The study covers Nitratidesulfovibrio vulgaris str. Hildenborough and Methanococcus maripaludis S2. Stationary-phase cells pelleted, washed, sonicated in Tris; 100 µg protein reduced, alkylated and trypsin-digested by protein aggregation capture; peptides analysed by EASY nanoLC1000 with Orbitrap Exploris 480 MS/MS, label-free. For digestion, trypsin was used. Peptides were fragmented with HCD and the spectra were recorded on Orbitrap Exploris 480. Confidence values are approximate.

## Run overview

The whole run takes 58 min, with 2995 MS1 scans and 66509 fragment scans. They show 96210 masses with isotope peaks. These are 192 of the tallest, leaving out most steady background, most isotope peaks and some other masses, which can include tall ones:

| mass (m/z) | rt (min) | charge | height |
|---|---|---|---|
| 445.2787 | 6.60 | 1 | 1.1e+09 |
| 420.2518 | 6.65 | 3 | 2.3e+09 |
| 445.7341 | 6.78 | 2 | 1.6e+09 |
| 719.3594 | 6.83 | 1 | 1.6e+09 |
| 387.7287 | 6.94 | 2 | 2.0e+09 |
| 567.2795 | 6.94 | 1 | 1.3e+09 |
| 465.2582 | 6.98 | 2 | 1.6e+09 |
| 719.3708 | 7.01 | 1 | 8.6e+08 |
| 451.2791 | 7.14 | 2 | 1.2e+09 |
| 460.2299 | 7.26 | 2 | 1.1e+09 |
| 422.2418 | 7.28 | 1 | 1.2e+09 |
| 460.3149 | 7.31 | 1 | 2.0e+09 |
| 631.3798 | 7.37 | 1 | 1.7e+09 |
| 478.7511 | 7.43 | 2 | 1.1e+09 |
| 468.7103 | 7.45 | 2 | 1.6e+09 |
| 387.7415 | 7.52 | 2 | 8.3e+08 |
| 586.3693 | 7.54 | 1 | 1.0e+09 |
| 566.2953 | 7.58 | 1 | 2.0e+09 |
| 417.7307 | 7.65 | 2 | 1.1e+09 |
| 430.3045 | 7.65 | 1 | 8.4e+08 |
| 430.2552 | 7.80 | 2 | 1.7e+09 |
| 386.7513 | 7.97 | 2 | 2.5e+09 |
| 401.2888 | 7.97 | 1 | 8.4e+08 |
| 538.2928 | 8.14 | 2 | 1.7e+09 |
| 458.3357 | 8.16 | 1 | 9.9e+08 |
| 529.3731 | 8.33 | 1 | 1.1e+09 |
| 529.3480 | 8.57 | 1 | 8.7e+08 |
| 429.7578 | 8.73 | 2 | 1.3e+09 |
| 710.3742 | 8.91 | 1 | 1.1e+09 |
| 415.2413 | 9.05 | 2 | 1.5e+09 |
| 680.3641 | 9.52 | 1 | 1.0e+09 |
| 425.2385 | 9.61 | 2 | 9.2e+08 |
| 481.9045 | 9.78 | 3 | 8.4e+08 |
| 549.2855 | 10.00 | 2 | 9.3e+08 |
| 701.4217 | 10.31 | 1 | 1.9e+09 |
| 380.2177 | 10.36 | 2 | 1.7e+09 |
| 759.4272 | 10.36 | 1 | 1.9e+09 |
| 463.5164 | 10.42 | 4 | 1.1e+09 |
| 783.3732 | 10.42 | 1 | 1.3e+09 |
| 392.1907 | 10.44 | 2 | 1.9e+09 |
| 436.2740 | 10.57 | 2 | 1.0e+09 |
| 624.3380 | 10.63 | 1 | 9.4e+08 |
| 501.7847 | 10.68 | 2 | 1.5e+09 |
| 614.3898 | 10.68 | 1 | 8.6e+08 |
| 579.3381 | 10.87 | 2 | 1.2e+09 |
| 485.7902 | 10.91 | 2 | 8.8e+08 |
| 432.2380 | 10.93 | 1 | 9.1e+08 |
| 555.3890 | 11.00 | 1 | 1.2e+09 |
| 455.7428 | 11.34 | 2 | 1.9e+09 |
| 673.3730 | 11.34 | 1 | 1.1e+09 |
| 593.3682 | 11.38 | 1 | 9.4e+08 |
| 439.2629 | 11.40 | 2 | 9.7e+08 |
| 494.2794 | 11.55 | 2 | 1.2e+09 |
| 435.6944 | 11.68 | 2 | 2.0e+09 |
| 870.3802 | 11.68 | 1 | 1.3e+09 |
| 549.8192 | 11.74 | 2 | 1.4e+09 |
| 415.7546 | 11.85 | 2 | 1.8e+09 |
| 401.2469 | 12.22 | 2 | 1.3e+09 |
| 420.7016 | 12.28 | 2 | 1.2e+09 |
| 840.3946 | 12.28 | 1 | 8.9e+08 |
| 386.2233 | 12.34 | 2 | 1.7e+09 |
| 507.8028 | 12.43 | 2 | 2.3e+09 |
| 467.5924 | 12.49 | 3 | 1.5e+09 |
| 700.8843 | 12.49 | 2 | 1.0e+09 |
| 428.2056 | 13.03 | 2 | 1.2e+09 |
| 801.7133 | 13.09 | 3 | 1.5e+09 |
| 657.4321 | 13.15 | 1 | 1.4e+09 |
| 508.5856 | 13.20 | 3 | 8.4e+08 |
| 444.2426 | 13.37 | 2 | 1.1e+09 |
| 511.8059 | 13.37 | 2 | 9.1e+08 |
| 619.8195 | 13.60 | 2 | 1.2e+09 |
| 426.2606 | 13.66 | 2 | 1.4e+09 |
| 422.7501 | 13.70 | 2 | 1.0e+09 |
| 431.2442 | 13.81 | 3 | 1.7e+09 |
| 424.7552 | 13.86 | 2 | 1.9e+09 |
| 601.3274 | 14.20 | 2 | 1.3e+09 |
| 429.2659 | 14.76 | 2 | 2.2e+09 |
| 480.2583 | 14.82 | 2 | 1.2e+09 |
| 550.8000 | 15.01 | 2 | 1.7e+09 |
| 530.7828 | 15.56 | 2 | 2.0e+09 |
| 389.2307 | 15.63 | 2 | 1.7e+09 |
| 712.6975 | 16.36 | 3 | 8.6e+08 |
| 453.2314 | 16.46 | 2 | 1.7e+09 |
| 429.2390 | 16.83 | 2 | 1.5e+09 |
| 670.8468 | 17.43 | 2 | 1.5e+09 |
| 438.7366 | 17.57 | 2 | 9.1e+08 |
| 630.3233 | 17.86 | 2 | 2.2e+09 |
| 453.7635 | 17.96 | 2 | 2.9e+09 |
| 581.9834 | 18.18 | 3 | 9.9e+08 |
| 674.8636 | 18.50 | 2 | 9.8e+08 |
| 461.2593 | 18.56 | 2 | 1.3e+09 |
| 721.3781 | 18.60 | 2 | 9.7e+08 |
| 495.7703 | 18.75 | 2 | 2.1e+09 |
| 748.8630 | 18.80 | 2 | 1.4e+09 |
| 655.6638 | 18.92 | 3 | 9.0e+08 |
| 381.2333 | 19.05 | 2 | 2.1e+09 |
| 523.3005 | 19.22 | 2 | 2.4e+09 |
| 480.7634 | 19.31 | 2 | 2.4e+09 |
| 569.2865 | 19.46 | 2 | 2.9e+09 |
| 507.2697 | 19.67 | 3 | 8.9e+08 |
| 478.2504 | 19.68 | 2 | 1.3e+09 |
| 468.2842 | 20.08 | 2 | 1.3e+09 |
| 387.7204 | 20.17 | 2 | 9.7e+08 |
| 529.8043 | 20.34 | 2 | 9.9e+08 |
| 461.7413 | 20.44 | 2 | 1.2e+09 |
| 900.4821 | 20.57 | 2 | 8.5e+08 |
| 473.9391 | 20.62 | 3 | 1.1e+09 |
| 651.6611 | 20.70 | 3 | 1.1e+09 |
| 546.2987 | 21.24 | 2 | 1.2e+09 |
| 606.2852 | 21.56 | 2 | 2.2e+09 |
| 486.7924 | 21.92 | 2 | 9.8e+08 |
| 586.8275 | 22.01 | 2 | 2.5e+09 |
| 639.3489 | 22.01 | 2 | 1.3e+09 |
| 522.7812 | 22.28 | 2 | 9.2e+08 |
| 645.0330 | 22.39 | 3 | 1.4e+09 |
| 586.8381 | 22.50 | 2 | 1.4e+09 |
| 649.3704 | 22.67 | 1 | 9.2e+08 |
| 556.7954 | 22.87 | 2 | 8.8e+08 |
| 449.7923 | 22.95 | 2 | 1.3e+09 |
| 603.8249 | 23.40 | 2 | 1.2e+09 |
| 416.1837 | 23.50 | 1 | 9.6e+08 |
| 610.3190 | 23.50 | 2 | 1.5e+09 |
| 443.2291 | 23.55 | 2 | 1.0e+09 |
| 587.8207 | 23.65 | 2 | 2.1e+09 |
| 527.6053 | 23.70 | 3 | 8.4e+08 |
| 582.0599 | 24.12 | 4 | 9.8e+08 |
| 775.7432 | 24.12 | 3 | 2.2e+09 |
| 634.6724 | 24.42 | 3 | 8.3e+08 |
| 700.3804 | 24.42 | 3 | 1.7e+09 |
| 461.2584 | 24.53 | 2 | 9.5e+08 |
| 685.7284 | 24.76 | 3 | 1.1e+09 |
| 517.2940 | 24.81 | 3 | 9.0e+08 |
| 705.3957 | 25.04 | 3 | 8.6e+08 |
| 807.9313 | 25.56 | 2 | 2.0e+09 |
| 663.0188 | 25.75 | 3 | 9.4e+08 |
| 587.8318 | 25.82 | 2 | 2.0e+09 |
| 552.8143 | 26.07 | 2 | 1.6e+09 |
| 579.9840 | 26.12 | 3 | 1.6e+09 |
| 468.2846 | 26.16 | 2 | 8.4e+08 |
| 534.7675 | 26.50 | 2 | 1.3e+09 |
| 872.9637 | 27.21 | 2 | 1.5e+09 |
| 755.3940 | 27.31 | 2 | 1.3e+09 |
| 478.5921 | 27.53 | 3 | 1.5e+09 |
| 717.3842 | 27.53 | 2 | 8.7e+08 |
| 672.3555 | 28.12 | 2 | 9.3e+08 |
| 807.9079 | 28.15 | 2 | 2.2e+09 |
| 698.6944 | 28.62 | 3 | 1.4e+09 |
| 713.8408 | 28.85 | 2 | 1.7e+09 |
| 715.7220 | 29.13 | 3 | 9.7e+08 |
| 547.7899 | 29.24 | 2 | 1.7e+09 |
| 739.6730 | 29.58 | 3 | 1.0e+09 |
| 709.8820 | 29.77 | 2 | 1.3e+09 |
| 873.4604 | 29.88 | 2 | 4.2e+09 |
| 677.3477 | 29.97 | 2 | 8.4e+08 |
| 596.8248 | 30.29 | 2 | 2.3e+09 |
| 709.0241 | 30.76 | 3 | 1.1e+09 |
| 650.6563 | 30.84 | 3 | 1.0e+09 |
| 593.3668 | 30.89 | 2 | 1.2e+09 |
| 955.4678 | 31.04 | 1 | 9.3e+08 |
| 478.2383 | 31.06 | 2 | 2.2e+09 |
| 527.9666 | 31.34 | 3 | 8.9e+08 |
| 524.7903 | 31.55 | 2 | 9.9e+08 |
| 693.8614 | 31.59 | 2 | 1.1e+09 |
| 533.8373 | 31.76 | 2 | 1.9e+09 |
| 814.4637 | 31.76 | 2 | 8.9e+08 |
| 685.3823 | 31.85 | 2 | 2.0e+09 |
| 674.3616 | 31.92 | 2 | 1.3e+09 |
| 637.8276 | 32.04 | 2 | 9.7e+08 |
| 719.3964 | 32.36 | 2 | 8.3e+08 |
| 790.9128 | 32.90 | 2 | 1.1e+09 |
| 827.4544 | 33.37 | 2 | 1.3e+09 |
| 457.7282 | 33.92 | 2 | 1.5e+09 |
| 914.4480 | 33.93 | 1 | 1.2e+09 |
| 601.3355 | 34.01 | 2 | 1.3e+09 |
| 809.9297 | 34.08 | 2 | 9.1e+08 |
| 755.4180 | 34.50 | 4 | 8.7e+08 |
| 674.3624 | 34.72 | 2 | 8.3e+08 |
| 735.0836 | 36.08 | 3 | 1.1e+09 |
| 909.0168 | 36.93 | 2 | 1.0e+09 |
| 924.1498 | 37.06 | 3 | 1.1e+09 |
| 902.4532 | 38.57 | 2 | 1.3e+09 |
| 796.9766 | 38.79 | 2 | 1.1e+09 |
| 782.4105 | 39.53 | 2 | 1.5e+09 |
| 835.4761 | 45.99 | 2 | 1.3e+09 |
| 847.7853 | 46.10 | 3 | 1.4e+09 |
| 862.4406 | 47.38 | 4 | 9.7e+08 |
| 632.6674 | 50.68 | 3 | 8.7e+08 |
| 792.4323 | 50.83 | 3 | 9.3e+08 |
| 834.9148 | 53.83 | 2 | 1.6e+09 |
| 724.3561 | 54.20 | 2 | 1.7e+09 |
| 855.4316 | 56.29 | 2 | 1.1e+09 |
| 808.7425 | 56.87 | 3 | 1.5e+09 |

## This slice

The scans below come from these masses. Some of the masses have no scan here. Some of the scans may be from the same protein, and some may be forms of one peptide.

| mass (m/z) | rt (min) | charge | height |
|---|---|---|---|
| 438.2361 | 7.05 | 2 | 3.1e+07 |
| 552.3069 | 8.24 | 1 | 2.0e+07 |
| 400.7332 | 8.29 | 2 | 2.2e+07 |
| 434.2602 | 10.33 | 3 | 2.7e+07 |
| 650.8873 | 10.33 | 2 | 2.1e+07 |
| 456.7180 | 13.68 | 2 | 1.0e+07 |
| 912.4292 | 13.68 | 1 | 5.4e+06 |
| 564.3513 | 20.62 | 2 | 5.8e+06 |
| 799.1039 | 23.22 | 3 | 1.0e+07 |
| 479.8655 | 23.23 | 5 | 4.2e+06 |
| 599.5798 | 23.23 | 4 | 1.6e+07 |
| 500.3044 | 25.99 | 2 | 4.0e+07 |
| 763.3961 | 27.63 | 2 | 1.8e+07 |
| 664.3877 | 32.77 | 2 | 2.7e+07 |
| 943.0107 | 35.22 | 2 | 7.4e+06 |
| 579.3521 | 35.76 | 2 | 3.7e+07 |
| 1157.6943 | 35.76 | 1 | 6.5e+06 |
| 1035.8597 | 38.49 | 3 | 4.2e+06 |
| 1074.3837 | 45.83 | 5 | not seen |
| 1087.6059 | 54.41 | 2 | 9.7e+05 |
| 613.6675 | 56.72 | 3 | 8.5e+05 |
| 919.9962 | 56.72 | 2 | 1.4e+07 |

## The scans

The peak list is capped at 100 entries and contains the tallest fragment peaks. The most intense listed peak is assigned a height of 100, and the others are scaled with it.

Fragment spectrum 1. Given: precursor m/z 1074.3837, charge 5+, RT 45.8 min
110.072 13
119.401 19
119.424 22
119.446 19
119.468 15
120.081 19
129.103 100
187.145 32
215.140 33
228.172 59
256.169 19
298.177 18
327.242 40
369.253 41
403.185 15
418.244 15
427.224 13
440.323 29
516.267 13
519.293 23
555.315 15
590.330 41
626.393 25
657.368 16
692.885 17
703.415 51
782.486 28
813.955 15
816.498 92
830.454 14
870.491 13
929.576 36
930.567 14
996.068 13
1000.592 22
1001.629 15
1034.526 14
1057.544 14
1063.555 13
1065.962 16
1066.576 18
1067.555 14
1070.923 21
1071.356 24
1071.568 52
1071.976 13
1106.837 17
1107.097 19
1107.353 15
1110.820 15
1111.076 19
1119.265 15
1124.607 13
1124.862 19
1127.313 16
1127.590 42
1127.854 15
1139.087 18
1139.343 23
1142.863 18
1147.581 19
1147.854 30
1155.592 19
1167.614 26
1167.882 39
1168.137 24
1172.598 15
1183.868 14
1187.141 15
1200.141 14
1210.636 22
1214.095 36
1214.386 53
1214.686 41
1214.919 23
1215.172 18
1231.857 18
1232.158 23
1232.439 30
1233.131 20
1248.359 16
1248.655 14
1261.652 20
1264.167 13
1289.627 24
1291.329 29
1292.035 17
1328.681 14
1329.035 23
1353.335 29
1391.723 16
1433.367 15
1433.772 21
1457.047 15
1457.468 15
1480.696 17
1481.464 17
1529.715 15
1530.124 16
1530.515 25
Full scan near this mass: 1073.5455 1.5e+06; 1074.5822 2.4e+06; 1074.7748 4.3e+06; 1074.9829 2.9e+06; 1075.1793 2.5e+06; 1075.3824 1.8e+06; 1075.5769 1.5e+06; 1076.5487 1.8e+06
Fragment annotation: no assignments
Best candidate: unknown

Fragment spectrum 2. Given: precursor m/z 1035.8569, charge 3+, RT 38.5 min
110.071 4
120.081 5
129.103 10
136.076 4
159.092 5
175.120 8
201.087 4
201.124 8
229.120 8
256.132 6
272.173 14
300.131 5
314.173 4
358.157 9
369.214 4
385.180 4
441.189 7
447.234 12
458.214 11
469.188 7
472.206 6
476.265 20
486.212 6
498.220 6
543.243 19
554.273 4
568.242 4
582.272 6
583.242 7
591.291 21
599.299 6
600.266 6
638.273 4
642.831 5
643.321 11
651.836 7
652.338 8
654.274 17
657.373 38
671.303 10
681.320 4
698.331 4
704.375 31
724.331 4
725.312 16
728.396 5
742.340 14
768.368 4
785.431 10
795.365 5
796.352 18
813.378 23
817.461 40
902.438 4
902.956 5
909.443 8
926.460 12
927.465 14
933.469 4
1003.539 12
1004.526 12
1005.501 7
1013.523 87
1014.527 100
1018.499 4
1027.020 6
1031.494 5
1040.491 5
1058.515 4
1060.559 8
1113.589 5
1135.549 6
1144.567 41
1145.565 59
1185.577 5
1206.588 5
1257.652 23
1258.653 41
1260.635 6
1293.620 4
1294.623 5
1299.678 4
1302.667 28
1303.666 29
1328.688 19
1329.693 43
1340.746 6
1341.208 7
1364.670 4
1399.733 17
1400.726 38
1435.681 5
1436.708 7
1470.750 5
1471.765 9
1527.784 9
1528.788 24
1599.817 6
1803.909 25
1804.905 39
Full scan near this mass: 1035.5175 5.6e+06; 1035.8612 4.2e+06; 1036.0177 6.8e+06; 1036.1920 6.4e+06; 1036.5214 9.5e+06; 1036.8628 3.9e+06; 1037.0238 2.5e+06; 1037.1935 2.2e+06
Fragment annotation: no assignments
Best candidate: unknown

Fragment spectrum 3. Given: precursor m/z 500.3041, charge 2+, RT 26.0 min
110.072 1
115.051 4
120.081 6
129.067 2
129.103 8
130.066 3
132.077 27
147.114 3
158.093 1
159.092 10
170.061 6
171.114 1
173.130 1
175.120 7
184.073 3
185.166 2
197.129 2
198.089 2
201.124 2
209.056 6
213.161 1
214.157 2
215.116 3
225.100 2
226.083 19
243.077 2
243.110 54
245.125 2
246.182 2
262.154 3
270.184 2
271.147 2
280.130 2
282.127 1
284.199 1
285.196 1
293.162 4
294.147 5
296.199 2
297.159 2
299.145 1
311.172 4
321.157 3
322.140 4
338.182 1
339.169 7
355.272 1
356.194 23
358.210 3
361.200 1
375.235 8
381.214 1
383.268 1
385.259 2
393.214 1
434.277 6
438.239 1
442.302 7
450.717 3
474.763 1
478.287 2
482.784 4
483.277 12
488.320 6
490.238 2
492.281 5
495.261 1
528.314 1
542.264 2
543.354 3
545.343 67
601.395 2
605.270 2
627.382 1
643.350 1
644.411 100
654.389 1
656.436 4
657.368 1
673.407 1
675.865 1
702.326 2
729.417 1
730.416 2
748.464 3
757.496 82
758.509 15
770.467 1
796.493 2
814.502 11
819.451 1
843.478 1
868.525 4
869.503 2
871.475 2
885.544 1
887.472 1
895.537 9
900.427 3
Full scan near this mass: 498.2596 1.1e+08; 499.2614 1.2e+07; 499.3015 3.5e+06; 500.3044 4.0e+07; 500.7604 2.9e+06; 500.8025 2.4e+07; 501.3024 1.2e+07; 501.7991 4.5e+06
Fragment annotation: 175.120 y1, 262.154 y2, 375.235 y3, 488.320 y4, 545.343 y5, 644.411 y6, 757.496 y7, 243.110 b2, 356.194 b3, 158.093 y1-NH3, 245.125 y2-NH3, 358.210 y3-NH3, 528.314 y5-NH3, 627.382 y6-NH3, 868.525 y8-NH3, 434.277 y8-H2O²⁺, 225.100 b2-H2O, 226.083 b2-NH3, 338.182 b3-H2O, 339.169 b3-NH3, 438.239 b4-NH3, 495.261 b5-NH3, 215.116 a2, 171.114 int GI, 173.130 int LS-CO, 185.166 int IV-CO, 201.124 int LS, 213.161 int IV, 270.184 int IVG, 284.199 int GIL, 383.268 int IVGI
Best candidate: NQIVGILSR
Confidence: confident, 99%
Protein: GTPase Era (era, Q72G11, Nitratidesulfovibrio vulgaris)
Probably mixed in: WGTLTPVVK (2+), giving 147.114 y1, 246.182 y2, 442.302 y4, 543.354 y5, 656.436 y6, 814.502 y8

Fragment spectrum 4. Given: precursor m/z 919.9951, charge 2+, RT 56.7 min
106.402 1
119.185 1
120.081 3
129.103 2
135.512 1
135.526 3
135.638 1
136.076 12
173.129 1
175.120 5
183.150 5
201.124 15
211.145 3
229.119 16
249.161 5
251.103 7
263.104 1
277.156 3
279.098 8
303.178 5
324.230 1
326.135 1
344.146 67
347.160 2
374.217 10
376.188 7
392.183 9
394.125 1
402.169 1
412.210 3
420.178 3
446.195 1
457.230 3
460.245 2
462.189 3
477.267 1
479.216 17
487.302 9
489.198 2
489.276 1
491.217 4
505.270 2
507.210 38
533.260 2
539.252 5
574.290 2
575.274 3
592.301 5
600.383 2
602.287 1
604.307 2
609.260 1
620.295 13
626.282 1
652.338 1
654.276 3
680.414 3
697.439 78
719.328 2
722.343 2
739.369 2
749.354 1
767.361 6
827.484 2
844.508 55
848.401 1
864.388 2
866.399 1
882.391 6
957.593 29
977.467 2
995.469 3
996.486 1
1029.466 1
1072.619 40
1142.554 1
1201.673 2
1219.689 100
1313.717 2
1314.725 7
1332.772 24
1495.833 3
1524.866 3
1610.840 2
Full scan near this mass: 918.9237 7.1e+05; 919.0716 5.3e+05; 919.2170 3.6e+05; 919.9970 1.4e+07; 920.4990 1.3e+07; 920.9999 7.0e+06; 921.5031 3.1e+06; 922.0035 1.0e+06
Fragment annotation: 175.120 y1, 303.178 y2, 374.217 y3, 487.302 y4, 600.383 y5, 697.439 y6, 844.508 y7, 957.593 y8, 1072.619 y9, 1219.689 y10, 1332.772 y11, 1495.833 y12, 229.119 b2, 344.146 b3, 507.210 b4, 620.295 b5, 767.361 b6, 882.391 b7, 995.469 b8, 1142.554 b9, 680.414 y6-NH3, 827.484 y7-NH3, 1201.673 y10-H2O, 326.135 b3-H2O, 489.198 b4-H2O, 602.287 b5-H2O, 749.354 b6-H2O, 864.388 b7-H2O, 977.467 b8-H2O, 201.124 a2, 479.216 a4, 592.301 a5, 739.369 a6, 183.150 int PI-CO, 211.145 int PI, 249.161 int YI-CO, 251.103 int DY-CO, 263.104 int FD, 277.156 int YI, 279.098 int DY, 324.230 int PIL, 376.188 int IFD, 392.183 int LDY, 489.276 int IFDL, 505.270 int LDYI, 539.252 int DYIF, 120.081 imm(F), 136.076 imm(Y)
Best candidate: DLDYIFDLFPILAQR
Confidence: confident, 99%
Protein: High-affinity branched-chain amino acid ABC transporter ATP-binding protein (DVU_0551, Q72EM6, Nitratidesulfovibrio vulgaris)

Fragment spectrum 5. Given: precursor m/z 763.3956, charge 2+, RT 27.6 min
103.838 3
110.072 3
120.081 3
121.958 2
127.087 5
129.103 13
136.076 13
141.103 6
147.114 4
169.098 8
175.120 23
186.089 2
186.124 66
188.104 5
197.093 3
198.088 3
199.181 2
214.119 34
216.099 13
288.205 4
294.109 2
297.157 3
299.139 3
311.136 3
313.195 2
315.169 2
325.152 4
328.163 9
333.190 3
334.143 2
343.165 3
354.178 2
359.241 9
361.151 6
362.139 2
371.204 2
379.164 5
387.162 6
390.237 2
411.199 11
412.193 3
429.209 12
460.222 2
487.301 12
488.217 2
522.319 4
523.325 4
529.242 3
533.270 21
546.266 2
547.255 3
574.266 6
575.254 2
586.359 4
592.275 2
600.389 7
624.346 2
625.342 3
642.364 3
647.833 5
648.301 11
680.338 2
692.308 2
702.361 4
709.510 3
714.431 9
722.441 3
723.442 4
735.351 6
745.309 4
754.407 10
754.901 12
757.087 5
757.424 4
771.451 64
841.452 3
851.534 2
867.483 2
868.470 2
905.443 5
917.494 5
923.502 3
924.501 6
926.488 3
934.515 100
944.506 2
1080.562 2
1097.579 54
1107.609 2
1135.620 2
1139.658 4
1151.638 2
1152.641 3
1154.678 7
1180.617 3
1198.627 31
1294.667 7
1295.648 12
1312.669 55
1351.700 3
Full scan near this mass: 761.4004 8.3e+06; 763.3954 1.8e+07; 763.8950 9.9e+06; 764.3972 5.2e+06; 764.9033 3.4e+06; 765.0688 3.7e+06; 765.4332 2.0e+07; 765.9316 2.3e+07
Fragment annotation: 175.120 y1, 288.205 y2, 359.241 y3, 487.301 y4, 600.389 y5, 714.431 y6, 771.451 y7, 934.515 y8, 1097.579 y9, 1198.627 y10, 1312.669 y11, 214.119 b2, 328.163 b3, 429.209 b4, 592.275 b5, 917.494 y8-NH3, 1080.562 y9-NH3, 1180.617 y10-H2O, 1294.667 y11-H2O, 1295.648 y11-NH3, 647.833 y11-H2O²⁺, 197.093 b2-NH3, 311.136 b3-NH3, 411.199 b4-H2O, 574.266 b5-H2O, 575.254 b5-NH3, 186.124 a2, 188.104 int NT-CO, 198.088 int NT-H2O, 216.099 int NT, 297.157 int VNT-H2O, 315.169 int VNT, 361.151 int NTY-H2O, 379.164 int NTY, 136.076 imm(Y)
Best candidate: NVNTYYGNIQALR
Confidence: confident, 99%
Protein: High-affinity branched-chain amino acid ABC transporter ATP-binding protein (DVU_0551, Q72EM6, Nitratidesulfovibrio vulgaris)

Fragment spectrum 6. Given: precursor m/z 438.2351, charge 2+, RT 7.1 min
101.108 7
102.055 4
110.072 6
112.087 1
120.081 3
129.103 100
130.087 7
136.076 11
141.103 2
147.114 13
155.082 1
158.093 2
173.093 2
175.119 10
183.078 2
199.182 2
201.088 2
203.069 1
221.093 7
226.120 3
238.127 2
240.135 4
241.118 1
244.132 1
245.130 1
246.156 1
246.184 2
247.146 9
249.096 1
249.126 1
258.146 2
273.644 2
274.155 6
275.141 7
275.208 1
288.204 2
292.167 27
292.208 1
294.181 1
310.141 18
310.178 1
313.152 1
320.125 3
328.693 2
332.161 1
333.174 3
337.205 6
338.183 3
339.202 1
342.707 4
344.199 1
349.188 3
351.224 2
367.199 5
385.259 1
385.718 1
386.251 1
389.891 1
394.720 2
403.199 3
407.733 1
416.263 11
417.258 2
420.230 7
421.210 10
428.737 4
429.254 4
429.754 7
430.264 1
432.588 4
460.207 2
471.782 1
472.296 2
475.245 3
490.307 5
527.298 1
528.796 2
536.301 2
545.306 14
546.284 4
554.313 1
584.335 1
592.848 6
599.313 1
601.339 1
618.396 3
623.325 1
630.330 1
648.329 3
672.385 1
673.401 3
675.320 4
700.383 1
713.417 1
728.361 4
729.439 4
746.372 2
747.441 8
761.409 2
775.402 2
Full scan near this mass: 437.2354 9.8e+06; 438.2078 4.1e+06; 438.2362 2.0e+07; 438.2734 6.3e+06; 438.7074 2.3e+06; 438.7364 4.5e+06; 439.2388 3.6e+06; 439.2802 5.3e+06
Fragment annotation: 175.119 y1, 246.156 y2, 416.263 y4, 545.306 y5, 673.401 y6, 337.205 y6²⁺, 394.720 y7²⁺, 203.069 b2, 460.207 b4, 158.093 y1-NH3, 527.298 y5-H2O, 328.693 y6-NH3²⁺, 313.152 b3-H2O, 101.108 imm(K), 102.055 imm(E), 112.087 imm(R-NH3)
Best candidate: SDKEGIAR
Confidence: fairly confident, 90%
Protein: High-affinity branched-chain amino acid ABC transporter ATP-binding protein (DVU_0551, Q72EM6, Nitratidesulfovibrio vulgaris)

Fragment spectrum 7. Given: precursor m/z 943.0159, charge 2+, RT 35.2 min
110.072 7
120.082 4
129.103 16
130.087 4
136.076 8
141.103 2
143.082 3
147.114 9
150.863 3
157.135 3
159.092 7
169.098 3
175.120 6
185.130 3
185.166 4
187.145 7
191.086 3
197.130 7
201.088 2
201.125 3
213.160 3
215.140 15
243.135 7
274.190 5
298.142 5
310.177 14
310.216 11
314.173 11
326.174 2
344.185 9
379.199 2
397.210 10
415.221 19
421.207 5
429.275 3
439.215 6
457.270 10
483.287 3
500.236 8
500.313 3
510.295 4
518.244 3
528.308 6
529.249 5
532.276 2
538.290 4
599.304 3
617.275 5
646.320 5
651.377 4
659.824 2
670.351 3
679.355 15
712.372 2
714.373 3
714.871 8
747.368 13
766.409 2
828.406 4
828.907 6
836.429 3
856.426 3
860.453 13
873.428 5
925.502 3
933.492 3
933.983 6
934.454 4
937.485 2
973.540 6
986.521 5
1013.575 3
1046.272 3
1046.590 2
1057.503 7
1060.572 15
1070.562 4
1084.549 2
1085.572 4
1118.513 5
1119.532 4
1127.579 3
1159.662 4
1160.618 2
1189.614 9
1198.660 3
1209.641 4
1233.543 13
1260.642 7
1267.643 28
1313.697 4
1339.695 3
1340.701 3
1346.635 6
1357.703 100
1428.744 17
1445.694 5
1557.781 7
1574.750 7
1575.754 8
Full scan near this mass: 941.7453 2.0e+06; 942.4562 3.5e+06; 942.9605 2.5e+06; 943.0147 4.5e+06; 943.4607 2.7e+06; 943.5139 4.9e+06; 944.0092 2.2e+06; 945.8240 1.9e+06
Fragment annotation: 175.120 y1, 274.190 y2, 532.276 y4, 646.320 y5, 747.368 y6, 860.453 y7, 973.540 y8, 1060.572 y9, 1189.614 y10, 1260.642 y11, 1357.703 y12, 679.355 y12²⁺, 1428.744 y13, 714.871 y13²⁺, 1557.781 y14, 215.140 b2, 457.270 b4, 528.308 b5, 1339.695 y12-H2O, 670.351 y12-H2O²⁺, 197.130 b2-H2O, 310.216 b3-H2O, 510.295 b5-H2O, 187.145 a2, 429.275 a4, 500.313 a5, 141.103 int AP-CO, 169.098 int AP, 201.088 int EA, 201.125 int SL, 243.135 int LE, 298.142 int EAP, 314.173 int LEA, 326.174 int TLE-H2O, 344.185 int TLE, 415.221 int TLEA, 1340.701 y12-H2O+i
Best candidate: ITLEAPAESLLTNEEVR
Confidence: fairly confident, 90%
Protein: High-affinity branched-chain amino acid ABC transporter ATP-binding protein (DVU_0551, Q72EM6, Nitratidesulfovibrio vulgaris)
Probably mixed in: LDNDRELFDDIVEYK (2+), giving 147.114 y1, 310.177 y2, 538.290 y4, 651.377 y5, 766.409 y6, 856.426 b7, 1118.513 b9, 1233.543 b10, 1346.635 b11, 1445.694 b12, 1574.750 b13

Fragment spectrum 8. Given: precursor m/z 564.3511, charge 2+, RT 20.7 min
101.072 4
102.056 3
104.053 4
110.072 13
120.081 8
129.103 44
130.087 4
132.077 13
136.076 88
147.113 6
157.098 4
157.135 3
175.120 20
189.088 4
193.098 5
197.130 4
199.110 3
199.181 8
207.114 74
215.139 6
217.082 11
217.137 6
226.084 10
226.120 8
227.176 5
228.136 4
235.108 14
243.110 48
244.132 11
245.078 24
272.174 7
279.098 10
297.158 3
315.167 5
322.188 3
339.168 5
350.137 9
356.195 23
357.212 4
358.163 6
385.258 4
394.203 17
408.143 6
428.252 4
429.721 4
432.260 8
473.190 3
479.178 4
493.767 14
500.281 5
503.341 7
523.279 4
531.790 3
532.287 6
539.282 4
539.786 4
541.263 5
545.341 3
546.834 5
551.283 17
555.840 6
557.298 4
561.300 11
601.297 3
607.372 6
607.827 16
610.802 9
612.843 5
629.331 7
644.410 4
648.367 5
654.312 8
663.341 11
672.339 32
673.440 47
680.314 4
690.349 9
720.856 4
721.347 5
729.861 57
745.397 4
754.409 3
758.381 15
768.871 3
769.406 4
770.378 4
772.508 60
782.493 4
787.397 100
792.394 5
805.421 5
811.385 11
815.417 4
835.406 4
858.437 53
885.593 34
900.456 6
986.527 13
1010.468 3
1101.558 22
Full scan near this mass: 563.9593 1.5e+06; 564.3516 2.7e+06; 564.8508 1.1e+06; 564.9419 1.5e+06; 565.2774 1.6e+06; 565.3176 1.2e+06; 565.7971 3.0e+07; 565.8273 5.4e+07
Relative to scan 3, this peptide measures about 128.09 Da heavier. Recurring here: that scan's b2 and b3. Shifted by that mass: scan 3's y5 to 673.440 (y6 here), y6 to 772.508 (y7 here), y7 to 885.593 (y8 here).
Fragment annotation: 147.113 y1, 673.440 y6, 772.508 y7, 885.593 y8, 243.110 b2, 356.195 b3, 129.103 y1-H2O, 130.087 y1-NH3, 226.084 b2-NH3, 339.168 b3-NH3, 555.840 precursor-NH3²⁺, 101.072 imm(Q)
Best candidate: NQIVGILSRK
Confidence: fairly confident, 90%
Protein: GTPase Era (era, Q72G11, Nitratidesulfovibrio vulgaris)

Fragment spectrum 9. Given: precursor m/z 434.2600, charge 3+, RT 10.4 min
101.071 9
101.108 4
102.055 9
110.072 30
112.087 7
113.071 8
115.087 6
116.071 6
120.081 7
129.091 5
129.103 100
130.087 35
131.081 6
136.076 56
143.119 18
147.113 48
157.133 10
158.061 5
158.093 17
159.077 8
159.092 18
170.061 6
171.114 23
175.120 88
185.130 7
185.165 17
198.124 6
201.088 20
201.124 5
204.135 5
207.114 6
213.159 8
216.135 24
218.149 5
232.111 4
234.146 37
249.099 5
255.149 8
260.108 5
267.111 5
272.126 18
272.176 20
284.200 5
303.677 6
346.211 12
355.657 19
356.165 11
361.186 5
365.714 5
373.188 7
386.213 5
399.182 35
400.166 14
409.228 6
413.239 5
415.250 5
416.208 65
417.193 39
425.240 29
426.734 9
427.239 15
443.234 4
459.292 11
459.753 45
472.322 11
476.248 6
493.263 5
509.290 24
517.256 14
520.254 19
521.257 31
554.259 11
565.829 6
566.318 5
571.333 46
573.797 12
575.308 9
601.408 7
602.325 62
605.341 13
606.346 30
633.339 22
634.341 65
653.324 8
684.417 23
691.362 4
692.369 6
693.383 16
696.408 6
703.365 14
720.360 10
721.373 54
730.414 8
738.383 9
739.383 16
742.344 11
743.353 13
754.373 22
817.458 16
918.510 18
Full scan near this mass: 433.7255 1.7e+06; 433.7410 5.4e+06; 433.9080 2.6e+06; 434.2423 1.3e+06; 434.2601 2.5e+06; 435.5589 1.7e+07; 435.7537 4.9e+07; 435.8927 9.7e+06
Fragment annotation: 175.120 y1, 602.325 y5, 730.414 y6, 365.714 y6²⁺, 817.458 y7, 409.228 y7²⁺, 918.510 y8, 459.753 y8²⁺, 509.290 y9²⁺, 565.829 y10²⁺, 171.114 b2, 284.200 b3, 158.093 y1-NH3, 143.119 a2, 101.071 imm(Q), 101.108 imm(K), 112.087 imm(R-NH3)
Best candidate: VAIVTSKPQTTR
Confidence: confident, 99%
Protein: GTPase Era (era, Q72G11, Nitratidesulfovibrio vulgaris)

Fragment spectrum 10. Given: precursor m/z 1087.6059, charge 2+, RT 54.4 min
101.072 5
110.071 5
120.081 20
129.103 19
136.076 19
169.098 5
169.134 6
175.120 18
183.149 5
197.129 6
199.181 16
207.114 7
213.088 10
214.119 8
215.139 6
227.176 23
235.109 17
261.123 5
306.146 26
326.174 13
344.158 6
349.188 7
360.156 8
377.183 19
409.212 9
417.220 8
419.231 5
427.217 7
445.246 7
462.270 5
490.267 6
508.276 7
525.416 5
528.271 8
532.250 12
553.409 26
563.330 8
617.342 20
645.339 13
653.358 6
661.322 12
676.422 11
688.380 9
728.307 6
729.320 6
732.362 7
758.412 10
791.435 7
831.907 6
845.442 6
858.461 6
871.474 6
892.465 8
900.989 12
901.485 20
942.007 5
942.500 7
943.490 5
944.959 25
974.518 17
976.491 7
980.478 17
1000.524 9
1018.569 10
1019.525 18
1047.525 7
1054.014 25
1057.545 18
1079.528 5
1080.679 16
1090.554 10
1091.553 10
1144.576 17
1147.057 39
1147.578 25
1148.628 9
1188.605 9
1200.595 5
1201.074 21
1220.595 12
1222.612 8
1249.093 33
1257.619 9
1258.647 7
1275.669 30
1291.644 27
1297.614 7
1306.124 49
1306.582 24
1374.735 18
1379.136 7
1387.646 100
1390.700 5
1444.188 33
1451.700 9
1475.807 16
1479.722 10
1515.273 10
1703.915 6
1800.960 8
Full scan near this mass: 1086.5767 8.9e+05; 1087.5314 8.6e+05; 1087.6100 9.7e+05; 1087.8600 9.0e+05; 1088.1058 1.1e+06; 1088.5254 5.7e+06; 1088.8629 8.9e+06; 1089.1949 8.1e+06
Fragment annotation: 175.120 y1, 563.330 y5, 676.422 y6, 791.435 y7, 1018.569 y9, 1275.669 y11, 1374.735 y12, 1475.807 y13, 1703.915 y15, 1800.960 y16, 900.989 y16²⁺, 974.518 y17²⁺, 227.176 b2, 1258.647 y11-NH3, 892.465 y16-NH3²⁺, 199.181 a2, 101.072 imm(Q), 120.081 imm(F), 901.485 y16²⁺+i
Best candidate: LIFPDLTVQENLDLGAFLR
Confidence: confident, 99%
Protein: High-affinity branched-chain amino acid ABC transporter ATP-binding protein (DVU_0551, Q72EM6, Nitratidesulfovibrio vulgaris)
Probably mixed in: YAAAIYNGFWFAPEREAMQAMIDVSQQR (3+), giving 235.109 b2, 306.146 b3, 377.183 b4, 490.267 b5, 617.342 y5, 732.362 y6, 976.491 y8, 1047.525 y9

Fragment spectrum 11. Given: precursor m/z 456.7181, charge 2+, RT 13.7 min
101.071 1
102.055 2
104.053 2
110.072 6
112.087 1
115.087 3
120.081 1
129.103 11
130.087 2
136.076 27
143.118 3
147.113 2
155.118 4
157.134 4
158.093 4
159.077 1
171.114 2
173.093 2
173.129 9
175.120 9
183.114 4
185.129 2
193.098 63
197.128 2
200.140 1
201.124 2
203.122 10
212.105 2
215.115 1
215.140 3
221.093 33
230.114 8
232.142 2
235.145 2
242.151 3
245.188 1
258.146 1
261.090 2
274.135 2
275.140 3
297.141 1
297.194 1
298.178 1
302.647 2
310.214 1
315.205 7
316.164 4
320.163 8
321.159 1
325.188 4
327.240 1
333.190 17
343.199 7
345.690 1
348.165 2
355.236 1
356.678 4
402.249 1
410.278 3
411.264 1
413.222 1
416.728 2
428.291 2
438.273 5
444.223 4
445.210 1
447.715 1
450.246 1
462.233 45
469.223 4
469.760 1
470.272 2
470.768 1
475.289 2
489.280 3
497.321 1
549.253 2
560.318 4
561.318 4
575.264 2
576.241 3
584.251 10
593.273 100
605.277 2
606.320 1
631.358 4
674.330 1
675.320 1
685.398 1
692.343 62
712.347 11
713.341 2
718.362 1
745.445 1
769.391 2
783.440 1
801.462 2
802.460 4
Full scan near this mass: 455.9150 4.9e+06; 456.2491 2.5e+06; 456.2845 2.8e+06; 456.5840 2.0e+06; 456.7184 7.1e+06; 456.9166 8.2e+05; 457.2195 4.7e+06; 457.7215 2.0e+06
Fragment annotation: 175.120 y1, 232.142 y2, 333.190 y3, 462.233 y4, 593.273 y5, 297.141 y5²⁺, 692.343 y6, 221.093 b2, 320.163 b3, 158.093 y1-NH3, 215.115 y2-NH3, 316.164 y3-NH3, 444.223 y4-H2O, 445.210 y4-NH3, 575.264 y5-H2O, 674.330 y6-H2O, 675.320 y6-NH3, 193.098 a2, 447.715 precursor-H2O²⁺, 159.077 int TG, 261.090 int ME, 102.055 imm(E), 104.053 imm(M), 112.087 imm(R-NH3), 136.076 imm(Y)
Best candidate: GYVMETGR
Confidence: confident, 99%
Protein: High-affinity branched-chain amino acid ABC transporter ATP-binding protein (DVU_0551, Q72EM6, Nitratidesulfovibrio vulgaris)
Probably mixed in: QVEAHGLAASNLR (3+), giving 402.249 y3, 489.280 y4, 560.318 y5, 631.358 y6, 801.462 y8

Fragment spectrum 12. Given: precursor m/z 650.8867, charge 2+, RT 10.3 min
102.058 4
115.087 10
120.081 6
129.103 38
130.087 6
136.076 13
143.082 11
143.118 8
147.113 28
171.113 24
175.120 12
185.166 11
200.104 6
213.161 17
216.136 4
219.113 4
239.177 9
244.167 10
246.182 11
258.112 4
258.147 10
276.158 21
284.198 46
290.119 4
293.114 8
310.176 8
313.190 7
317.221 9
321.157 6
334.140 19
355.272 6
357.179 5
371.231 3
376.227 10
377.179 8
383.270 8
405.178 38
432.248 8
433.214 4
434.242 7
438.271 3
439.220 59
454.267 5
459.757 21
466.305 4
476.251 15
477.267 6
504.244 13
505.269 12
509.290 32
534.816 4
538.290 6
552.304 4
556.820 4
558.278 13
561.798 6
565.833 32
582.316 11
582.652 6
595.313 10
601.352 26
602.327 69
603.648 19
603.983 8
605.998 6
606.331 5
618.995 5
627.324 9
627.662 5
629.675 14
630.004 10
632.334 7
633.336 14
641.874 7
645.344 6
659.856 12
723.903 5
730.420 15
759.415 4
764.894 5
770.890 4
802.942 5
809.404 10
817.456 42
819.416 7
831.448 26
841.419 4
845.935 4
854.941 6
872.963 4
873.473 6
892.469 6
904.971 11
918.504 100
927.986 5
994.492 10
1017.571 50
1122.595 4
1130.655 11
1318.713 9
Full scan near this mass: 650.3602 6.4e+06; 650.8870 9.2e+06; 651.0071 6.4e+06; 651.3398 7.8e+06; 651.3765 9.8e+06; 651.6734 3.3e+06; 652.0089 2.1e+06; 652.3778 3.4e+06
Same neutral mass as scan 9, at another charge and at about the same time. Shared peaks include that scan's y1, y5, y6, y7, y8, y8²⁺, y9²⁺ and y10²⁺.
Fragment annotation: 175.120 y1, 505.269 y4, 602.327 y5, 730.420 y6, 817.456 y7, 918.504 y8, 459.757 y8²⁺, 1017.571 y9, 509.290 y9²⁺, 1130.655 y10, 565.833 y10²⁺, 601.352 y11²⁺, 171.113 b2, 284.198 b3, 383.270 b4, 466.305 b5-H2O, 454.267 b9-NH3²⁺, 143.118 a2, 355.272 a4, 641.874 precursor-H2O²⁺, 185.166 int IV-CO, 213.161 int IV, 216.136 int SK, 313.190 int SKP
Best candidate: VAIVTSKPQTTR
Confidence: confident, 99%
Protein: GTPase Era (era, Q72G11, Nitratidesulfovibrio vulgaris)
Probably mixed in: AAM[+15.9949]GSAKPVKGQGAEELYK (3+), giving 143.082 b2, 147.113 y1, 290.119 b3, 310.176 y2, 552.304 y4, 809.404 y7, 994.492 y9, 1318.713 y12

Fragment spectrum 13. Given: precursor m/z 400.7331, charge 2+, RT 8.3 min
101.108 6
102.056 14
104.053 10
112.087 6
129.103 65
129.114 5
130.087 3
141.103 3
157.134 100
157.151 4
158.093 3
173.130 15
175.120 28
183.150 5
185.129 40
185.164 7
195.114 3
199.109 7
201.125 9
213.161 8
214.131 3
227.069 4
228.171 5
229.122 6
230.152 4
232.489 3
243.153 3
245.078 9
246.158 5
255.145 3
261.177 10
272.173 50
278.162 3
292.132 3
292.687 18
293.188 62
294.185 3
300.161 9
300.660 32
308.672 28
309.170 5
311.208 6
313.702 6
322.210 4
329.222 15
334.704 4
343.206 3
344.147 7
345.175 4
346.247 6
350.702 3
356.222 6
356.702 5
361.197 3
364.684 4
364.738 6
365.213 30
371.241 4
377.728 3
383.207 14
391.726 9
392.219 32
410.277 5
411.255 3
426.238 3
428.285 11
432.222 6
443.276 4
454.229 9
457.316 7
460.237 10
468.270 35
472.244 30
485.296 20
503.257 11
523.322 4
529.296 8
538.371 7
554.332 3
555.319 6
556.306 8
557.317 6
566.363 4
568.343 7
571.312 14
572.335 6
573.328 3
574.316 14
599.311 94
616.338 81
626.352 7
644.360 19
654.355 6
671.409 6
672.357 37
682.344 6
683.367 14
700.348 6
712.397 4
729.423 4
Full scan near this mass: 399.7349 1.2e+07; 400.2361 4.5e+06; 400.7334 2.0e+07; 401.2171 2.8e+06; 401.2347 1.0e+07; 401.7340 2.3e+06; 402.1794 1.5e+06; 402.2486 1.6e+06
Fragment annotation: 175.120 y1, 272.173 y2, 485.296 y4, 243.153 y4²⁺, 616.338 y5, 308.672 y5²⁺, 729.423 y6, 365.213 y6²⁺, 185.129 b2, 529.296 b5, 626.352 b6, 158.093 y1-NH3, 255.145 y2-NH3, 468.270 y4-NH3, 599.311 y5-NH3, 300.161 y5-NH3²⁺, 712.397 y6-NH3, 356.702 y6-NH3²⁺, 157.134 a2, 391.726 precursor-H2O²⁺, 392.219 precursor-NH3²⁺, 214.131 int GR, 345.175 int MGR, 104.053 imm(M), 112.087 imm(R-NH3), 129.114 imm(R)
Best candidate: AIMGRPR
Confidence: leaning, 65%
Other possibilities: anything else - doubtful, 35%
Protein: High-affinity branched-chain amino acid ABC transporter ATP-binding protein (DVU_0551, Q72EM6, Nitratidesulfovibrio vulgaris), if the peptide is right

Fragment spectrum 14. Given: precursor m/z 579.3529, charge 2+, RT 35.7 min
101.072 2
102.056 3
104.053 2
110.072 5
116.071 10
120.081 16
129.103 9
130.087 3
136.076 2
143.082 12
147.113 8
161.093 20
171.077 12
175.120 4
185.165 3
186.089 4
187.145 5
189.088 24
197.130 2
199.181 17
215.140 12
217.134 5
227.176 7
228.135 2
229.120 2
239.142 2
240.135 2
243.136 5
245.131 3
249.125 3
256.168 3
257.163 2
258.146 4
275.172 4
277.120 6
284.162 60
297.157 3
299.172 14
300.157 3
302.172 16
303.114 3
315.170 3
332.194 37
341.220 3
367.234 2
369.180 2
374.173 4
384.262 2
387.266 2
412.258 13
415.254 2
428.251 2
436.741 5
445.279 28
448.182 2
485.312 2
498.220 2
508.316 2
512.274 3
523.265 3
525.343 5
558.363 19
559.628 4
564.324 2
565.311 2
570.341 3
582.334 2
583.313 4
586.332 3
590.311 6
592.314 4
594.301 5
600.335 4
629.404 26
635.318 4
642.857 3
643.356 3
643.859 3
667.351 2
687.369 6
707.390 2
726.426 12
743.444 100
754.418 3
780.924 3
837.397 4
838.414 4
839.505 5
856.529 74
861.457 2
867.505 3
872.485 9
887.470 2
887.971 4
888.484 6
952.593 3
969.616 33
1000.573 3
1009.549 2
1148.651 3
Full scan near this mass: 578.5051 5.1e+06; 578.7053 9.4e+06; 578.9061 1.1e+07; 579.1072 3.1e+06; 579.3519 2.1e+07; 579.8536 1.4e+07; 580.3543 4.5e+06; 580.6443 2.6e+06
Fragment annotation: 147.113 y1, 275.172 y2, 332.194 y3, 445.279 y4, 558.363 y5, 629.404 y6, 743.444 y7, 856.529 y8, 969.616 y9, 485.312 y9²⁺, 189.088 b2, 302.172 b3, 415.254 b4, 600.335 b6, 129.103 y1-H2O, 130.087 y1-NH3, 257.163 y2-H2O, 258.146 y2-NH3, 315.170 y3-NH3, 428.251 y4-NH3, 839.505 y8-NH3, 952.593 y9-NH3, 171.077 b2-H2O, 284.162 b3-H2O, 512.274 b5-NH3, 583.313 b6-NH3, 161.093 a2, 570.341 precursor-H2O²⁺, 186.089 int NA, 187.145 int TL-CO, 197.130 int TL-H2O, 199.181 int LL-CO, 215.140 int TL, 227.176 int LL, 228.135 int LN, 299.172 int LNA, 341.220 int LLN, 412.258 int LLNA, 101.072 imm(Q)
Best candidate: STLLNALIGQK
Confidence: confident, 99%
Protein: GTPase Era (era, Q72G11, Nitratidesulfovibrio vulgaris)

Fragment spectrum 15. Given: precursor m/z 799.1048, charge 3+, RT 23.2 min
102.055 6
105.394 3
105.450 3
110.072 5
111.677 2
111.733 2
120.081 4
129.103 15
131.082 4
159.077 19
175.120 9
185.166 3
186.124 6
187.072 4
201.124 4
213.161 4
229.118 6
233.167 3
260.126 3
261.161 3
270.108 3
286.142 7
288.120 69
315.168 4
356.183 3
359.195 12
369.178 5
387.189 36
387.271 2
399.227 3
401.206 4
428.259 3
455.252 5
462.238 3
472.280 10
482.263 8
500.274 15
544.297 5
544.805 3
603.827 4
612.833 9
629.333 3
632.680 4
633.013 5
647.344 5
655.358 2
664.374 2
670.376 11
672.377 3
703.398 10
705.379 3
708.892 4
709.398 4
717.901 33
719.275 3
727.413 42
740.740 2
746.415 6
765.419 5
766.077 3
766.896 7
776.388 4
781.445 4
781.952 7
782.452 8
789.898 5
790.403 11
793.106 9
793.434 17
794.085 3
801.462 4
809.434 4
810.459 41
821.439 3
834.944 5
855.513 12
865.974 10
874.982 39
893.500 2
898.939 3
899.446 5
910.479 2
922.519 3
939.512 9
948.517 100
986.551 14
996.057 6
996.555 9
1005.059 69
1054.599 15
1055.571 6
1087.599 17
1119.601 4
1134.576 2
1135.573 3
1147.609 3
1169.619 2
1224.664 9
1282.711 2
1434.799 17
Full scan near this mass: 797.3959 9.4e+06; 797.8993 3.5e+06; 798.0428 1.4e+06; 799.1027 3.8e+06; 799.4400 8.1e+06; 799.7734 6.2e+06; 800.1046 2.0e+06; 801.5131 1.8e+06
Fragment annotation: 175.120 y1, 387.271 y3, 727.413 y6, 855.513 y7, 428.259 y7²⁺, 986.551 y8, 1087.599 y9, 544.297 y9²⁺, 1224.664 y10, 612.833 y10²⁺, 1434.799 y12, 717.901 y12²⁺, 781.952 y13²⁺, 810.459 y14²⁺, 874.982 y15²⁺, 948.517 y16²⁺, 1005.059 y17²⁺, 1054.599 y18²⁺, 703.398 y18³⁺, 746.415 y19³⁺, 765.419 y20³⁺, 159.077 b2, 288.120 b3, 387.189 b4, 500.274 b5, 647.344 b6, 776.388 b7, 705.379 b13²⁺, 834.944 b15²⁺, 709.398 y6-H2O, 603.827 y10-H2O²⁺, 708.892 y12-H2O²⁺, 801.462 y14-H2O²⁺, 865.974 y15-H2O²⁺, 939.512 y16-H2O²⁺, 996.057 y17-H2O²⁺, 996.555 y17-NH3²⁺, 270.108 b3-H2O, 369.178 b4-H2O, 482.263 b5-H2O, 629.333 b6-H2O, 131.082 a2, 260.126 a3, 359.195 a4, 472.280 a5, 793.106 precursor-H2O³⁺, 793.434 precursor-NH3³⁺, 185.166 int VL-CO, 186.124 int GK, 187.072 int GE, 201.124 int EV-CO, 213.161 int VL, 229.118 int EV, 233.167 int LF-CO, 261.161 int LF, 286.142 int GEV, 315.168 int EGK, 399.227 int GEVL, 462.238 int FEGK, 102.055 imm(E), 110.072 imm(H), 120.081 imm(F), 782.452 y13²⁺+i
Best candidate: TGEVLFEGKPIHTMKPNEIVR
Confidence: confident, 99%
Protein: High-affinity branched-chain amino acid ABC transporter ATP-binding protein (DVU_0551, Q72EM6, Nitratidesulfovibrio vulgaris)

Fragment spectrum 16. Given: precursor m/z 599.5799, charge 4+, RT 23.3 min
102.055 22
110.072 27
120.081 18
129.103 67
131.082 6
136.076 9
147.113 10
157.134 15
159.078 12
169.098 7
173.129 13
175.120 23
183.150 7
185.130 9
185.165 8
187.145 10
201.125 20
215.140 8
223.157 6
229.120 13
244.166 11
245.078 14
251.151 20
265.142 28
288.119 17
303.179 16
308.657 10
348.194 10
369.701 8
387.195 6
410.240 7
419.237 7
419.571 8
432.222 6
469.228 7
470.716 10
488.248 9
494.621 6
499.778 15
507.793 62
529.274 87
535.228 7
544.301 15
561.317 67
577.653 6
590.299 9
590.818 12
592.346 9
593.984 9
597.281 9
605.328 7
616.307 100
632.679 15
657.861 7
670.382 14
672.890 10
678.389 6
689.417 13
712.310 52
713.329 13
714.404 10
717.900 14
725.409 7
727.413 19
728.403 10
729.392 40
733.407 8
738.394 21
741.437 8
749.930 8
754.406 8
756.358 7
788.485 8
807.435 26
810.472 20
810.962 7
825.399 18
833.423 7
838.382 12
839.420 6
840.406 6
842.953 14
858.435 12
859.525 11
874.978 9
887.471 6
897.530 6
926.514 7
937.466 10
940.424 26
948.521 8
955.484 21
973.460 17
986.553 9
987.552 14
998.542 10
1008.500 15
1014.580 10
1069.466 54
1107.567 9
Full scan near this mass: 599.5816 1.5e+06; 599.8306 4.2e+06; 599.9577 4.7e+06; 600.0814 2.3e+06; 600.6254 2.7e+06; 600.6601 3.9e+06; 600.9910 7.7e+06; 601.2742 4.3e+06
Same neutral mass as scan 15, at another charge and at about the same time. Shared peaks include scan 15's y1, y6, y8, y9²⁺, y12²⁺, y14²⁺, y15²⁺ and y16²⁺.
Fragment annotation: 175.120 y1, 727.413 y6, 986.553 y8, 544.301 y9²⁺, 717.900 y12²⁺, 810.472 y14²⁺, 874.978 y15²⁺, 948.521 y16²⁺, 632.679 y16³⁺, 670.382 y17³⁺, 159.078 b2, 288.119 b3, 387.195 b4, 131.082 a2, 102.055 imm(E), 110.072 imm(H), 120.081 imm(F)
Best candidate: TGEVLFEGKPIHTMKPNEIVR
Confidence: fairly confident, 90%
Protein: High-affinity branched-chain amino acid ABC transporter ATP-binding protein (DVU_0551, Q72EM6, Nitratidesulfovibrio vulgaris)
Probably mixed in: LHSMGADIDELSPEQR (3+), giving 251.151 b2, 303.179 y2, 432.222 y3, 469.228 b4, 529.274 y4, 597.281 b6, 616.307 y5, 712.310 b7, 729.392 y6, 825.399 b8, 858.435 y7, 940.424 b9, 973.460 y8, 1069.466 b10

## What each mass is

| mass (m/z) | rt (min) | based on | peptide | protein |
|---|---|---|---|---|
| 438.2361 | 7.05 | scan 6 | SDKEGIAR | High-affinity branched-chain amino acid ABC transporter ATP-binding protein (Q72EM6) |
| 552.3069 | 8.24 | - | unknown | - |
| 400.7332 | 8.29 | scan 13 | AIMGRPR (uncertain) | High-affinity branched-chain amino acid ABC transporter ATP-binding protein (Q72EM6), if the peptide is right |
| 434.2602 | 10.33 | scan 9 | VAIVTSKPQTTR | era |
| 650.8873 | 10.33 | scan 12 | VAIVTSKPQTTR | era |
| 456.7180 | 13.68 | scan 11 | GYVMETGR | High-affinity branched-chain amino acid ABC transporter ATP-binding protein (Q72EM6) |
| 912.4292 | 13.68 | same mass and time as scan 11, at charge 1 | GYVMETGR | High-affinity branched-chain amino acid ABC transporter ATP-binding protein (Q72EM6) |
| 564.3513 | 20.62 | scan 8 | NQIVGILSRK | era |
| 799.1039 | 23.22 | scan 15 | TGEVLFEGKPIHTMKPNEIVR | High-affinity branched-chain amino acid ABC transporter ATP-binding protein (Q72EM6) |
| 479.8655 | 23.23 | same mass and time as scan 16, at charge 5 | TGEVLFEGKPIHTMKPNEIVR | High-affinity branched-chain amino acid ABC transporter ATP-binding protein (Q72EM6) |
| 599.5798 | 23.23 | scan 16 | TGEVLFEGKPIHTMKPNEIVR | High-affinity branched-chain amino acid ABC transporter ATP-binding protein (Q72EM6) |
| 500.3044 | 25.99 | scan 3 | NQIVGILSR | era |
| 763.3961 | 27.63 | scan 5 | NVNTYYGNIQALR | High-affinity branched-chain amino acid ABC transporter ATP-binding protein (Q72EM6) |
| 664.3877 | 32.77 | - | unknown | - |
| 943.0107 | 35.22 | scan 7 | ITLEAPAESLLTNEEVR | High-affinity branched-chain amino acid ABC transporter ATP-binding protein (Q72EM6) |
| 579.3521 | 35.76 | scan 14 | STLLNALIGQK | era |
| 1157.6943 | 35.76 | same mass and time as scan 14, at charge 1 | STLLNALIGQK | era |
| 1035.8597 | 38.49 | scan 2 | unknown | - |
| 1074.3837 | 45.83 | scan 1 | unknown | - |
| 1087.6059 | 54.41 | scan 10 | LIFPDLTVQENLDLGAFLR | High-affinity branched-chain amino acid ABC transporter ATP-binding protein (Q72EM6) |
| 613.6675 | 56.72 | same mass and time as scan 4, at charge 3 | DLDYIFDLFPILAQR | High-affinity branched-chain amino acid ABC transporter ATP-binding protein (Q72EM6) |
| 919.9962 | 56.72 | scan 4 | DLDYIFDLFPILAQR | High-affinity branched-chain amino acid ABC transporter ATP-binding protein (Q72EM6) |

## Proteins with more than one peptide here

- Scans 3, 8, 9, 12 and 14: 4 peptides of GTPase Era (era, Q72G11, Nitratidesulfovibrio vulgaris). These scans cover residues 22-54 of its 308 residues.
- Scans 4, 5, 6, 7, 10, 11, 15 and 16: 7 peptides of High-affinity branched-chain amino acid ABC transporter ATP-binding protein (DVU_0551, Q72EM6, Nitratidesulfovibrio vulgaris). These scans cover residues 6-18, 55-75, 86-127 and 204-228 of its 234 residues. Scan 13 may belong here too.